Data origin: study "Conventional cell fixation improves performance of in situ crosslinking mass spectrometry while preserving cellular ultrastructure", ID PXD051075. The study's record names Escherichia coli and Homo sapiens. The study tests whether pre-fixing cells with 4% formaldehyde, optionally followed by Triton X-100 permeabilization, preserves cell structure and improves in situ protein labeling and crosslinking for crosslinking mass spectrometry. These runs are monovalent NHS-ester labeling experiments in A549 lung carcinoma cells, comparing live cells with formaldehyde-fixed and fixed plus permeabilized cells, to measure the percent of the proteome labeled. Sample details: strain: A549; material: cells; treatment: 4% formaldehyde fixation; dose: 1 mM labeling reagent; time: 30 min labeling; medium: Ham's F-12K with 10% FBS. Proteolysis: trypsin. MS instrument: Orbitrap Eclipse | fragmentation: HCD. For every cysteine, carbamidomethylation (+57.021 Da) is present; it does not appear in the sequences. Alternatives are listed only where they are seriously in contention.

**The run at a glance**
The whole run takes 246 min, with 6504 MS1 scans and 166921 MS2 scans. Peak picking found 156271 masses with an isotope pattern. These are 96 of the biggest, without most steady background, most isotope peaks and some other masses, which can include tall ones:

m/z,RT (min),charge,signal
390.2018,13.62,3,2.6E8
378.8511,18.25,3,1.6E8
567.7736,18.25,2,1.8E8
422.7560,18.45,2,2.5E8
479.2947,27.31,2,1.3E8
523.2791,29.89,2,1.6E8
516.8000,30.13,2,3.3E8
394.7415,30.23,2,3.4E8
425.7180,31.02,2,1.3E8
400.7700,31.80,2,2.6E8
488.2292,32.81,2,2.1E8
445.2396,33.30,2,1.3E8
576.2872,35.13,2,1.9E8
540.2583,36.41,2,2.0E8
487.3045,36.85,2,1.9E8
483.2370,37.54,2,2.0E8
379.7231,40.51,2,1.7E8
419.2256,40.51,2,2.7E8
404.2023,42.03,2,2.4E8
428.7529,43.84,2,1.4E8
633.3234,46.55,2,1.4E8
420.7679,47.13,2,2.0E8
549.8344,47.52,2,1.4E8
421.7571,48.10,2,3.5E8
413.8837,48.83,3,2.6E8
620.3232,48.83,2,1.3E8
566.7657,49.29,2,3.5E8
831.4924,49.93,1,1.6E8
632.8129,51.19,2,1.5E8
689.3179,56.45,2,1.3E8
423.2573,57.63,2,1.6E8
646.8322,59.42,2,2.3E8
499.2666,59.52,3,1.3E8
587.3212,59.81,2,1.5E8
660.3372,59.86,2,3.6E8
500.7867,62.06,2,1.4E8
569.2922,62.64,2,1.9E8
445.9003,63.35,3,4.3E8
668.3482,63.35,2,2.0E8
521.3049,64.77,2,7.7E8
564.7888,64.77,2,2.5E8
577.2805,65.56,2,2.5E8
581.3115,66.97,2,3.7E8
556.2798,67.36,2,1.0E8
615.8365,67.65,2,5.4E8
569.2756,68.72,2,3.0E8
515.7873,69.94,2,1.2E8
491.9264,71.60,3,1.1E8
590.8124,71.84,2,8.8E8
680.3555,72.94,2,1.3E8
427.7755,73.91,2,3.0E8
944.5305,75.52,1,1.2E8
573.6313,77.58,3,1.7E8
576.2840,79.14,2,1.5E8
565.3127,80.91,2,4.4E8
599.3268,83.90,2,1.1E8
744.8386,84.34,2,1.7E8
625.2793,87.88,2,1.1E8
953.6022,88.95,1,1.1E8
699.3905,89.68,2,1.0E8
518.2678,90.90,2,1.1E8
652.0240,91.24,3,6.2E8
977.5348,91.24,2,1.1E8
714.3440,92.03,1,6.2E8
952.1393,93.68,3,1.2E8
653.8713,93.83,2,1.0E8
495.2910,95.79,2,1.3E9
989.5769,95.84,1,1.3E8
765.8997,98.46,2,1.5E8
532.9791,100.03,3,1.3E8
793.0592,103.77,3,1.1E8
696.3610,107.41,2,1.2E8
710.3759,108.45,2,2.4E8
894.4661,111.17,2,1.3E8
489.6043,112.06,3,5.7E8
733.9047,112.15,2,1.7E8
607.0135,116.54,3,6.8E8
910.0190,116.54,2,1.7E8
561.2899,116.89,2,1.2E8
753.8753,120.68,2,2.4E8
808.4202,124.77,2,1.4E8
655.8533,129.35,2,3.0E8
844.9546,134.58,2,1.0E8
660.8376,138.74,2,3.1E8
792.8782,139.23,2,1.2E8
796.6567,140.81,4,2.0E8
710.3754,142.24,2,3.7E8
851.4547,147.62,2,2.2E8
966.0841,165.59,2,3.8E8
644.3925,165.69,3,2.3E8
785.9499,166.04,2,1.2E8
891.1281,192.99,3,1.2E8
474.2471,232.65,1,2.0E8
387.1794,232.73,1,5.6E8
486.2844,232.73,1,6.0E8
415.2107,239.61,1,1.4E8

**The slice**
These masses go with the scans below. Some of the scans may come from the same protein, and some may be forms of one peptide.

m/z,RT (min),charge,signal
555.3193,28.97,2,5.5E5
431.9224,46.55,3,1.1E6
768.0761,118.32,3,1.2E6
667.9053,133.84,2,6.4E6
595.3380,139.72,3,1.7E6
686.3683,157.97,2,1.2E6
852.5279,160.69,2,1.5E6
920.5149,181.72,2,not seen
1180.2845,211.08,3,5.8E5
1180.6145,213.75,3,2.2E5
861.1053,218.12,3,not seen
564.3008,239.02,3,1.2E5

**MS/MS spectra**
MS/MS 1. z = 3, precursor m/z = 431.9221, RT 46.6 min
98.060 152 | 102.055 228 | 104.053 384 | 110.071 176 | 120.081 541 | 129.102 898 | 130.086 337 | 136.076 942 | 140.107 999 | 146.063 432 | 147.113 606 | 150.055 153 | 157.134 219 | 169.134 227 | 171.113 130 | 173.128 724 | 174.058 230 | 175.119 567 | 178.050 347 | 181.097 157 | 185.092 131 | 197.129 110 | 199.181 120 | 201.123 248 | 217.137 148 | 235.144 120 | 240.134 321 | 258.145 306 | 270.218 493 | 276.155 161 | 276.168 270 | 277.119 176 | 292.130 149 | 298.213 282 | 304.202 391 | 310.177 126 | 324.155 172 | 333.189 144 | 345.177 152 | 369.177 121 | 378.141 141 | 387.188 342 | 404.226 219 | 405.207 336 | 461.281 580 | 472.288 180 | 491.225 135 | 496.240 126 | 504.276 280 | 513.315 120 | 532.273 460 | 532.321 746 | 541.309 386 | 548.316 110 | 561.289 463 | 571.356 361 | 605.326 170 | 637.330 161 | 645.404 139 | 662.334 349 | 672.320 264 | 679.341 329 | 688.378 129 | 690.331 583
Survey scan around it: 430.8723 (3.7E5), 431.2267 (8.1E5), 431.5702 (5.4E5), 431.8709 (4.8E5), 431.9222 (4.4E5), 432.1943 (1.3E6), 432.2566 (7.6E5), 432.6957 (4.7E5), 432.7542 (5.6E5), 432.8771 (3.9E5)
What each peak is: 147.113 = y1+ +K, 532.321 = y5+, 645.404 = y6+ +L, 298.213 = b2+ +K(prop)I, 461.281 = b3+ +Y, 129.102 = y1-H2O+, 130.086 = y1-NH3+, 157.134 = a1+, 270.218 = a2+, 136.076 = imm Y
Proposed peptides:
#1 K(prop)IYSTLAGTRK [high]

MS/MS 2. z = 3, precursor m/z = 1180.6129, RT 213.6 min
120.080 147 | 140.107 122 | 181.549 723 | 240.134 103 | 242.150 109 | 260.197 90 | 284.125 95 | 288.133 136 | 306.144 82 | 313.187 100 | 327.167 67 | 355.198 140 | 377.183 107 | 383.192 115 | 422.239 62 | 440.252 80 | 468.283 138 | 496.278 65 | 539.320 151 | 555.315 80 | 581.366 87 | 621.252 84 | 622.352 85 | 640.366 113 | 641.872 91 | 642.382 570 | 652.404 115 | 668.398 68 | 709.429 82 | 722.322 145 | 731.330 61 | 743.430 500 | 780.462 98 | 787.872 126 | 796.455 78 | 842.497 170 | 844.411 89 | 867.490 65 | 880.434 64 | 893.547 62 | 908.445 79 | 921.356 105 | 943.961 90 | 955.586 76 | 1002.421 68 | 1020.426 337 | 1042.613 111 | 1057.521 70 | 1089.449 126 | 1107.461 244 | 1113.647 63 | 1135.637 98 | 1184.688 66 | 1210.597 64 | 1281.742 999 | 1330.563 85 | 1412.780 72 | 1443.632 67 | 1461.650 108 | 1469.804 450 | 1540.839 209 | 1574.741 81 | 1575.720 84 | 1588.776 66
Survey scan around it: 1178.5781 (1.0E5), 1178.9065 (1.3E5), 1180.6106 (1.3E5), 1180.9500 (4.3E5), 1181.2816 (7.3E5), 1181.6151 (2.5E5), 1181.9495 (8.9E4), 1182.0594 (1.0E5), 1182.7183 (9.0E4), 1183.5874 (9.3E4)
What each peak is: 260.197 = y2+ +IK, 642.382 = y6+, 743.430 = y7+ +T, 842.497 = y8+ +V, 955.586 = y9+ +L, 1042.613 = y10+ +S, 1113.647 = y11+ +A, 1184.688 = y12+ +A, 1281.742 = y13+ +P, 1412.780 = y14+ +M, 1469.804 = y15+ +G, 1540.839 = y16+ +A, 306.144 = b3+ +ASF, 377.183 = b4+ +A, 621.252 = b6+ +N(deam)E, 921.356 = b9+ +DGQ, 1020.426 = b10+ +V, 1107.461 = b11+ +S, 1461.650 = b15+, 1574.741 = b16+ +L, 288.133 = b3-H2O+, 1002.421 = b10-H2O+, 1089.449 = b11-H2O+, 1330.563 = b14-H2O+, 1443.632 = b15-H2O+, 240.134 = internal-PAA, 242.150 = internal-LAG, 284.125 = internal-PAD, 313.187 = internal-LAGA, 327.167 = internal-PAAS, 355.198 = internal-PGSL, 383.192 = internal-PADV, 440.252 = internal-PAASL, 468.283 = internal-PGSLL, 496.278 = internal-PADVI, 539.320 = internal-PAASLV, 581.366 = internal-PGSLLL, 120.080 = imm F
Proposed peptides:
#1 ASFAN(deam)EDGQVSPGSLLLAGAIAGMPAASLVTPADVIK [high]

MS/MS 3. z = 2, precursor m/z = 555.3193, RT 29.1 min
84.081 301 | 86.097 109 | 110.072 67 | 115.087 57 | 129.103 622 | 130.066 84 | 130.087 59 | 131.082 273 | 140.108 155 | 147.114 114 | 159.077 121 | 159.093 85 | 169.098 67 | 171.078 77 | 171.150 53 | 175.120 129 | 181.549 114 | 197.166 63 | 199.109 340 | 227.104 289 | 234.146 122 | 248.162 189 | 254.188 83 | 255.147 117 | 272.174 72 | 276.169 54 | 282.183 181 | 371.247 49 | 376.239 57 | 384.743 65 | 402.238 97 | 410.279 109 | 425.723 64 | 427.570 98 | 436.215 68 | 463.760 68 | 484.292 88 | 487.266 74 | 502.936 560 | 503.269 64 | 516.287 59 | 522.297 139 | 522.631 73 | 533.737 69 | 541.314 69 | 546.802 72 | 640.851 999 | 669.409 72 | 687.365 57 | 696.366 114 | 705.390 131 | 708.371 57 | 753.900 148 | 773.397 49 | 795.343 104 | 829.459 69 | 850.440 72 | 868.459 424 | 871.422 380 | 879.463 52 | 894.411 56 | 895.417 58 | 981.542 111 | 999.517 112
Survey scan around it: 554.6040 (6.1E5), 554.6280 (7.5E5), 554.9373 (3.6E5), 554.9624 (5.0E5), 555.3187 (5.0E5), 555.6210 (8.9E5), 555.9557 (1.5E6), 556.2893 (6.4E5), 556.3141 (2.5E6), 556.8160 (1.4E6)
What each peak is: 175.120 = y1+ +R, 276.169 = y2+ +T, 705.390 = y7+, 868.459 = y8+ +Y, 981.542 = y9+ +I, 850.440 = y8-H2O+, 425.723 = y8-H2O++, 84.081 = imm K-NH3, 86.097 = imm L/I
Proposed peptides:
#1 KIYSTLAGTR [high]

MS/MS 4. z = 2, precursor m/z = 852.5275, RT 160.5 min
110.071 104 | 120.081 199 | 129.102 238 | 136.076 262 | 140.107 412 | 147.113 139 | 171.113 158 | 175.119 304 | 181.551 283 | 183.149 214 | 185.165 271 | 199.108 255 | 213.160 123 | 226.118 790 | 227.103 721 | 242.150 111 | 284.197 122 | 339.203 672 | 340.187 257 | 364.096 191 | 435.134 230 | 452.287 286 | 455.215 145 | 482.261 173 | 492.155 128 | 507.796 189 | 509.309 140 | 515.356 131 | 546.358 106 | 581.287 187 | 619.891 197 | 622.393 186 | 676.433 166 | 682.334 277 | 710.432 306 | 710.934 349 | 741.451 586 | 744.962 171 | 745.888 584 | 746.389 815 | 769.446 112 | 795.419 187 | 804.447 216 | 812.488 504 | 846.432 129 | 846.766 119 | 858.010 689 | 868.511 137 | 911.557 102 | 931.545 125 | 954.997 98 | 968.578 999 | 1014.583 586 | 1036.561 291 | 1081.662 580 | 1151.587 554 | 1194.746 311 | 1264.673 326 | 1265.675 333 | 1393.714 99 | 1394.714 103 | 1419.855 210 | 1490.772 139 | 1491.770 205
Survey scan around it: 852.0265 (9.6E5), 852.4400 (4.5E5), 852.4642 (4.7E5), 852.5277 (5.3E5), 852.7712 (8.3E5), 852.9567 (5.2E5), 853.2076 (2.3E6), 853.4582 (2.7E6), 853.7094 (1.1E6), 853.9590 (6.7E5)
What each peak is: 147.113 = y1+ +K, 515.356 = y4+ +K(prop)AI, 741.451 = y6+ +PE, 812.488 = y7+ +A, 911.557 = y8+ +V, 968.578 = y9+ +G, 1081.662 = y10+ +L, 1194.746 = y11+ +L, 1419.855 = y13+ +PQ, 710.432 = y13++, 171.113 = b2+ +GL, 284.197 = b3+ +L, 509.309 = b5+ +PQ, 622.393 = b6+ +L, 129.102 = y1-H2O+, 339.203 = internal-LPQ, 452.287 = internal-LLPQ, 482.261 = internal-APEK(prop), 710.934 = y13++ iso1
Proposed peptides:
#1 GLLPQLLGVAPEK(prop)AIK with an M+1 precursor [moderate]
#2 GLIPQLIGVAPEK(prop)AIK with an M+1 precursor [very low]
The I/L forms fit the peaks equally well.

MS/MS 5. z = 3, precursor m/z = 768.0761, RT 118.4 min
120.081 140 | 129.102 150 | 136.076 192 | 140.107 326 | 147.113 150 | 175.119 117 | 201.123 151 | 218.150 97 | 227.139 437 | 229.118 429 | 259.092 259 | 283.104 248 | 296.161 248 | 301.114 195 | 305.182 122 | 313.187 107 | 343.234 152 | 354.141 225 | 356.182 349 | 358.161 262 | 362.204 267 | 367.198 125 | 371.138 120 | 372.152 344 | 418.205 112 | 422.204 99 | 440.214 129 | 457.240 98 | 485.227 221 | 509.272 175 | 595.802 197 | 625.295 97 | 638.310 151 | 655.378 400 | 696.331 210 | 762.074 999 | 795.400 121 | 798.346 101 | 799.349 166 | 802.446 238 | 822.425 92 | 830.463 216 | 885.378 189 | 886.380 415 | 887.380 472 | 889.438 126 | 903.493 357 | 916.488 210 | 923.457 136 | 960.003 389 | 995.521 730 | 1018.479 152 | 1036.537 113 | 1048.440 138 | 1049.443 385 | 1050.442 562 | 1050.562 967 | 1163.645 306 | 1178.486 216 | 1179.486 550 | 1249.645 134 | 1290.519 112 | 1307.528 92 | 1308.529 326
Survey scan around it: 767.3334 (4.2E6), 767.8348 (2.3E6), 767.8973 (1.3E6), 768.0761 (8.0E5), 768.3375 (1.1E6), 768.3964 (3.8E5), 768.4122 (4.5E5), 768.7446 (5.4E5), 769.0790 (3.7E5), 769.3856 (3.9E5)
What each peak is: 175.119 = y1+ +R, 625.295 = y5+, 696.331 = y6+ +A, 795.400 = y7+ +V, 923.457 = y8+ +Q, 1036.537 = y9+ +L, 830.463 = y15++, 916.488 = y17++ +GD, 960.003 = y18++ +S, 995.521 = y19++ +A, 313.187 = b2+ +QK(prop), 296.161 = b2-NH3+, 367.198 = b3-NH3+, 1249.645 = b12-NH3+, 762.074 = p-H2O+++, 136.076 = imm Y
Proposed peptides:
#1 QK(prop)ASGDSARPVLLQVAESAYR [moderate]

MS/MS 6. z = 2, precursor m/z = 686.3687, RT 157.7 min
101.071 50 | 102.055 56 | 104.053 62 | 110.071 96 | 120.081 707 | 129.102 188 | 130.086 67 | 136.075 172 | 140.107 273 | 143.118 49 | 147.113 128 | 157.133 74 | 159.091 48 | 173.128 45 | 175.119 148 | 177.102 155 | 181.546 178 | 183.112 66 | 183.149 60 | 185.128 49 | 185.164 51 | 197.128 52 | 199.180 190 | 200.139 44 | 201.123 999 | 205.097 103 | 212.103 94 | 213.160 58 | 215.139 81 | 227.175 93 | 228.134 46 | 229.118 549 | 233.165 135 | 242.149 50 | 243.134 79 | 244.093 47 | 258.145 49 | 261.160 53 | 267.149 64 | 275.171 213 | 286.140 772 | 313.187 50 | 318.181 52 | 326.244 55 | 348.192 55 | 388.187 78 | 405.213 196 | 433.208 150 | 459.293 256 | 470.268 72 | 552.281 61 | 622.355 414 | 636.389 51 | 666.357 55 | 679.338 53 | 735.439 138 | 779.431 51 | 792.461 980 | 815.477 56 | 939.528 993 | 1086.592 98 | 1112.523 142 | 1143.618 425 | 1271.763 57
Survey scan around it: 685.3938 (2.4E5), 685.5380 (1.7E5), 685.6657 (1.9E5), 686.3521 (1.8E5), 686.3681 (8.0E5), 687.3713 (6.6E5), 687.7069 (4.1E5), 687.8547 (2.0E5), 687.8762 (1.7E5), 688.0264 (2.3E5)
What each peak is: 147.113 = y1+ +K, 275.171 = y3+ +GA, 459.293 = y4+ +K(prop), 622.355 = y5+ +Y, 735.439 = y6+ +I, 792.461 = y7+ +G, 939.528 = y8+ +F, 470.268 = y8++, 1086.592 = y9+ +F, 1143.618 = y10+ +G, 229.118 = b2+ +DL, 286.140 = b3+ +G, 433.208 = b4+ +F, 129.102 = y1-H2O+, 130.086 = y1-NH3+, 200.139 = y2-H2O+, 201.123 = a2+, 258.145 = a3+, 405.213 = a4+, 177.102 = internal-GF-CO, 205.097 = internal-GF, 242.149 = internal-K(prop)G, 313.187 = internal-K(prop)GA, 318.181 = internal-LGF, 348.192 = internal-YK(prop), 120.081 = imm F, 136.075 = imm Y
Proposed peptides:
#1 DLGFFGIYK(prop)GAK [high]

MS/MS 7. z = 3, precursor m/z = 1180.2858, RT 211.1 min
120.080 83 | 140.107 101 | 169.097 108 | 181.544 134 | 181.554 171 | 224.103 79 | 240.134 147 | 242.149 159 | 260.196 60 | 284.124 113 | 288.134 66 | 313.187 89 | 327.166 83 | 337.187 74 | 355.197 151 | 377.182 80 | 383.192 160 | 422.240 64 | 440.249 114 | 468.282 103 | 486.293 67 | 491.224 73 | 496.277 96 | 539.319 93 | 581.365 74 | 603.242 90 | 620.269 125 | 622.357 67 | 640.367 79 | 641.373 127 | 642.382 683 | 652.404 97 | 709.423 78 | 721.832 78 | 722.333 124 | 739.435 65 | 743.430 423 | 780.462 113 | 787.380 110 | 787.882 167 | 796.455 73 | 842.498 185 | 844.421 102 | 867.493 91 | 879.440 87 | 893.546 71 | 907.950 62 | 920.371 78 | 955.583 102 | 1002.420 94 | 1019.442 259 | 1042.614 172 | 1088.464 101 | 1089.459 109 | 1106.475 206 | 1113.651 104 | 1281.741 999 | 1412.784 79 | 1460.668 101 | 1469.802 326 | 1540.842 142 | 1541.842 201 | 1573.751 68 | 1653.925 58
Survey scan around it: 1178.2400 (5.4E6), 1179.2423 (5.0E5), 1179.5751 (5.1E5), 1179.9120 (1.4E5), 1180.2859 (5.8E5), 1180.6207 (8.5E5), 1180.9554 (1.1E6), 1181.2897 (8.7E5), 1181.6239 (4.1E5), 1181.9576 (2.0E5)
Compared with scan 2, this peptide measures about 0.98 Da lighter. Shared peaks include scan 2's y8+, y9+, y10+, y11+, y13+, y14+, y15+ and y16+. Shifted by that mass: scan 2's b6+ to 620.269, b9+ to 920.371, b10+ to 1019.442, b11+ to 1106.475, b15+ to 1460.668.
What each peak is: 260.196 = y2+ +IK, 642.382 = y6+, 743.430 = y7+ +T, 842.498 = y8+ +V, 955.583 = y9+ +L, 1042.614 = y10+ +S, 1113.651 = y11+ +A, 1281.741 = y13+ +PA, 641.373 = y13++, 1412.784 = y14+ +M, 1469.802 = y15+ +G, 1540.842 = y16+ +A, 1653.925 = y17+ +I, 377.182 = b4+, 491.224 = b5+ +N, 620.269 = b6+ +E, 920.371 = b9+ +DGQ, 1019.442 = b10+ +V, 1106.475 = b11+ +S, 1460.668 = b15+, 1573.751 = b16+ +L, 288.134 = b3-H2O+, 603.242 = b6-NH3+, 1002.420 = b10-NH3+, 1088.464 = b11-H2O+, 169.097 = internal-PA, 240.134 = internal-PAA, 242.149 = internal-LAG, 284.124 = internal-PAD, 313.187 = internal-LAGA, 327.166 = internal-PAAS, 355.197 = internal-PGSL, 383.192 = internal-PADV, 440.249 = internal-PAASL, 468.282 = internal-PGSLL, 496.277 = internal-PADVI, 539.319 = internal-PAASLV, 581.365 = internal-PGSLLL, 120.080 = imm F, 1089.459 = b11-H2O+ iso1, 1541.842 = y16+ iso1
Proposed peptides:
#1 ASFANEDGQVSPGSLLLAGAIAGMPAASLVTPADVIK [very high]

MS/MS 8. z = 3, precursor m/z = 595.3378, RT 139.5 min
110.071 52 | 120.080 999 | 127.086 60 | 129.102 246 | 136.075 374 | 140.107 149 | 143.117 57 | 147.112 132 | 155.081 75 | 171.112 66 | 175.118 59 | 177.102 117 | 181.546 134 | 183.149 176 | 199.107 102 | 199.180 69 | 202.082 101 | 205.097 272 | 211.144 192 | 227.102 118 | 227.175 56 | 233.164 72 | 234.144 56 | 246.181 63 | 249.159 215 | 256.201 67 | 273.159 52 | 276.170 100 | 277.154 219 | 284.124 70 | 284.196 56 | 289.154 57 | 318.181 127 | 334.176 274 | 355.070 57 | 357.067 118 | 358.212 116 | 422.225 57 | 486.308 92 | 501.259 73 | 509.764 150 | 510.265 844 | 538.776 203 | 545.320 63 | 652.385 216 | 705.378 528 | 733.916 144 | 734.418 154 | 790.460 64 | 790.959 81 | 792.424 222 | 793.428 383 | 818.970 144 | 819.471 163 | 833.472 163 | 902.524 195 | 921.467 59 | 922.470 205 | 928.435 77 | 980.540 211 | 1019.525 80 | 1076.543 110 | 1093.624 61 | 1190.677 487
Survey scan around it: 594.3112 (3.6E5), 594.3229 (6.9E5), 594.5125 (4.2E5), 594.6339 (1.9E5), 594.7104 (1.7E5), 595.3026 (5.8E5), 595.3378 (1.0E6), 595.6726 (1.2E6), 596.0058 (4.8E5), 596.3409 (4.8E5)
What each peak is: 147.112 = y1+ +K, 234.144 = y2+ +S, 422.225 = y4+ +ST, 705.378 = y7+ +PSV, 833.472 = y8+ +K, 980.540 = y9+ +F, 1093.624 = y10+ +L, 1190.677 = y11+ +P, 652.385 = y12++ +L, 733.916 = y13++ +Y, 790.460 = y14++ +L, 818.970 = y15++ +G, 205.097 = b2+ +FG, 318.181 = b3+ +L, 129.102 = y1-H2O+, 177.102 = a2+, 334.176 = internal-GLY, 358.212 = internal-PLF, 486.308 = internal-PLFK, 120.080 = imm F, 136.075 = imm Y, 734.418 = y13++ iso1, 790.959 = y14++ iso1, 819.471 = y15++ iso1
Proposed peptides:
#1 FGLYLPLFKPSVSTSK [very high]

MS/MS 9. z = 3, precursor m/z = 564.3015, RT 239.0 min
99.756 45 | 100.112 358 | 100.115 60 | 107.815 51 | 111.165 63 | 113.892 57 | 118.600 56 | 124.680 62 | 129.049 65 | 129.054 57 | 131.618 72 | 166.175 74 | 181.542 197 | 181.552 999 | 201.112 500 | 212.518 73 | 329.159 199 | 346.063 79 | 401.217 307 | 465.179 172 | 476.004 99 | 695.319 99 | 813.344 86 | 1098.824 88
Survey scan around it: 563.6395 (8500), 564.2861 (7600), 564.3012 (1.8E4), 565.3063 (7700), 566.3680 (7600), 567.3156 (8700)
What each peak is: none
Proposed peptides: no reliable match

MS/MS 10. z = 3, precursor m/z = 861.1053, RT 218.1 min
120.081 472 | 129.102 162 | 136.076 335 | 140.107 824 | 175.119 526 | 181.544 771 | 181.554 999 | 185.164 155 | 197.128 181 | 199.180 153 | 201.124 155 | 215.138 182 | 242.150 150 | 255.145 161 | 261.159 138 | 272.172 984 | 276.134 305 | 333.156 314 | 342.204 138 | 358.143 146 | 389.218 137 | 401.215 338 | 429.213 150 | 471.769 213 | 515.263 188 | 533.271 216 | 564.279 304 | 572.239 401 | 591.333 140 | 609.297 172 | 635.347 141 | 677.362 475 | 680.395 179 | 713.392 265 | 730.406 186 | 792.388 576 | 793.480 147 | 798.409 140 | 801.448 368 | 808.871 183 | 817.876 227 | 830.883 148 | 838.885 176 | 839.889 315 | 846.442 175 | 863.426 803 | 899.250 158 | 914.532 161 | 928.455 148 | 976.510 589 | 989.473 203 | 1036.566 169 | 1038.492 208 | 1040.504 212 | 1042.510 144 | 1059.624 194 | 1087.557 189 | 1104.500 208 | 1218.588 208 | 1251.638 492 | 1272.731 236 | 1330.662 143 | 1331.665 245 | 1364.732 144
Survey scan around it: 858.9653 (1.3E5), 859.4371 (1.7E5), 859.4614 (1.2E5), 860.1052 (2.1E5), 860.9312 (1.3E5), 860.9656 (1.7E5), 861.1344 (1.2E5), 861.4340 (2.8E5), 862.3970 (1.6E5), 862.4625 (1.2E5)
What each peak is: 175.119 = y1+ +R, 272.172 = y2+ +P, 401.215 = y3+ +E, 564.279 = y4+ +Y, 677.362 = y5+ +L, 792.388 = y6+ +D, 863.426 = y7+ +A, 976.510 = y8+ +L, 1251.638 = y10+ +FQ, 1364.732 = y11+ +L, 333.156 = b3+ +FGQ, 533.271 = b5+ +VT, 989.473 = b9+, 1104.500 = b10+ +D, 1330.662 = b12+ +IL, 255.145 = y2-NH3+, 730.406 = y12-H2O++, 515.263 = b5-H2O+, 201.124 = internal-VT, 242.150 = internal-QL, 261.159 = internal-LF, 276.134 = internal-FQ, 342.204 = internal-DIL, 358.143 = internal-PME, 389.218 = internal-LFQ, 429.213 = internal-VTPM, 572.239 = internal-PMEVD, 120.081 = imm F, 136.076 = imm Y
Proposed peptides:
#1 FGQVTPMEVDILFQLADLYEPR [very high]

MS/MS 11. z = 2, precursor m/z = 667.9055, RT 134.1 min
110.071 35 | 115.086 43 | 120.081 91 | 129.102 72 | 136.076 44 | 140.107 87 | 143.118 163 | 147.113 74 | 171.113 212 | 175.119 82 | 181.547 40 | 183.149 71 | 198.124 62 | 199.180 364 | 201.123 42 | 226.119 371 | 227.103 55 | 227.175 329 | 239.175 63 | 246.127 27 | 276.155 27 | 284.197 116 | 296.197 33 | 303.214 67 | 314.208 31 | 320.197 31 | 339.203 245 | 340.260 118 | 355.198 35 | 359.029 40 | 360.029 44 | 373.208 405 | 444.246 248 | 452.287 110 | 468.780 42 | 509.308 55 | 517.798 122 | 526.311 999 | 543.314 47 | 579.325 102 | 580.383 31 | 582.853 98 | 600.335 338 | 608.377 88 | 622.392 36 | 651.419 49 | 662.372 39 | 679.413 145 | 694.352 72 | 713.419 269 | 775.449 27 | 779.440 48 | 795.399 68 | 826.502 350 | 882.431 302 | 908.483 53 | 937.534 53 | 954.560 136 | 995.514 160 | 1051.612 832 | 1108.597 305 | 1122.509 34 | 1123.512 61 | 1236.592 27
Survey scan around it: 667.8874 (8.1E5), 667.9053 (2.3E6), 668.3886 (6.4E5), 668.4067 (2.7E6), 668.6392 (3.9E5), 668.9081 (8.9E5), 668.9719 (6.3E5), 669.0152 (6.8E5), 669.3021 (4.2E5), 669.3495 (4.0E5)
What each peak is: 147.113 = y1+ +K, 276.155 = y2+ +E, 373.208 = y3+ +P, 444.246 = y4+ +A, 543.314 = y5+ +V, 600.335 = y6+ +G, 713.419 = y7+ +I, 826.502 = y8+ +L, 954.560 = y9+ +Q, 1051.612 = y10+ +P, 526.311 = y10++, 582.853 = y11++ +I, 171.113 = b2+ +GL, 284.197 = b3+ +I, 509.308 = b5+ +PQ, 622.392 = b6+ +L, 129.102 = y1-H2O+, 355.198 = y3-H2O+, 937.534 = y9-NH3+, 468.780 = y9-H2O++, 517.798 = y10-NH3++, 143.118 = a2+, 198.124 = internal-PQ-CO, 226.119 = internal-PQ, 227.103 = internal-PE, 339.203 = internal-IPQ, 452.287 = internal-LIPQ, 608.377 = internal-PQLIGV
Proposed peptides:
#1 GLIPQLIGVAPEK [low]
#2 GLLPQLLGVAPEK [low]
The I/L forms fit the peaks equally well.
Likely also present: IISLETYNLLR (2+, m/z 667.89): 175.119 = y1+, 227.175 = b2+, 314.208 = b3+, 779.440 = y6+, 908.483 = y7+, 1108.597 = y9+

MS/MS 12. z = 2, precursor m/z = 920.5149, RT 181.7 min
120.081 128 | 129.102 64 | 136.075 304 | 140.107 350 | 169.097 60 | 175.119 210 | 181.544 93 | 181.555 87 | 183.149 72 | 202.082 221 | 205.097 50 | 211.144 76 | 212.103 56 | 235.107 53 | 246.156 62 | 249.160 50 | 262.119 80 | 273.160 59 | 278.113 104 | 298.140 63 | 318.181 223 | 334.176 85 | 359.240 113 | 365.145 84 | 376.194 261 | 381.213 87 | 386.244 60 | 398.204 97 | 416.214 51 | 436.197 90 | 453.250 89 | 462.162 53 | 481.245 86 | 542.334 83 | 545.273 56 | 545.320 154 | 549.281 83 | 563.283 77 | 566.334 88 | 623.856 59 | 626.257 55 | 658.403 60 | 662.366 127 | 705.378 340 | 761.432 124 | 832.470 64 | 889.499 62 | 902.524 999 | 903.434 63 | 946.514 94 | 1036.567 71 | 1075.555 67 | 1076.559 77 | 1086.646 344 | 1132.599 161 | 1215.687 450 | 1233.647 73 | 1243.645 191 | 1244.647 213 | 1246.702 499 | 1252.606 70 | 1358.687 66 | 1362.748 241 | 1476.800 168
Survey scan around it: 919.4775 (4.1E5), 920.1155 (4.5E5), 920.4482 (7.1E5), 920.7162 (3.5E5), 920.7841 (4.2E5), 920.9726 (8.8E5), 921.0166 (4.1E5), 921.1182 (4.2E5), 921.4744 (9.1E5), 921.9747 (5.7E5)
What each peak is: 705.378 = y7+, 889.499 = y8+ +K(prop), 1036.567 = y9+ +F, 1246.702 = y11+ +PL, 623.856 = y11++, 205.097 = b2+ +FG, 318.181 = b3+ +L, 481.245 = b4+ +Y, 129.102 = y1-H2O+, 1215.687 = b10-NH3+, 453.250 = a4+, 334.176 = internal-GLY, 542.334 = internal-PLFK(prop), 120.081 = imm F, 136.075 = imm Y
Proposed peptides:
#1 FGLYLPLFK(prop)PSVSTSK [low]

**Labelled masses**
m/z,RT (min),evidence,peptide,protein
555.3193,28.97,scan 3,KIYSTLAGTR,SLC25A13 (or a close relative)
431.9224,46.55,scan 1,K(prop)IYSTLAGTRK,SLC25A13 (or a close relative)
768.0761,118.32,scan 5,QK(prop)ASGDSARPVLLQVAESAYR (uncertain),"SLC25A13, if the peptide is right"
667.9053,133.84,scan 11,GLIPQLIGVAPEK (I or L uncertain),SLC25A13 (or a close relative)
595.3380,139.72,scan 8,FGLYLPLFKPSVSTSK,SLC25A13
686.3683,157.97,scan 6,DLGFFGIYK(prop)GAK,SLC25A13
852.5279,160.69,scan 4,GLLPQLLGVAPEK(prop)AIK with an M+1 precursor (I or L uncertain),SLC25A13 (or a close relative)
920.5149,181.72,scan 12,FGLYLPLFK(prop)PSVSTSK (only a guess),"SLC25A13, if the peptide is right"
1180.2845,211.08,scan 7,ASFANEDGQVSPGSLLLAGAIAGMPAASLVTPADVIK,SLC25A13
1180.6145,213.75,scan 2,ASFAN(deam)EDGQVSPGSLLLAGAIAGMPAASLVTPADVIK,SLC25A13
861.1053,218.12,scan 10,FGQVTPMEVDILFQLADLYEPR,SLC25A13
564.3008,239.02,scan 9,unassigned,-

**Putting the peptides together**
- Scans 1, 2, 3, 4, 6, 7, 8, 10 and 11: 8 peptides of Electrogenic aspartate/glutamate antiporter SLC25A13, mitochondrial (SLC25A13, Q9UJS0). These scans cover residues 235-245, 261-282, 393-408, 476-487, 509-545 and 654-669 of its 675 residues. 4 of the peptides could also come from a close relative. Scans 5 and 12 may belong here too.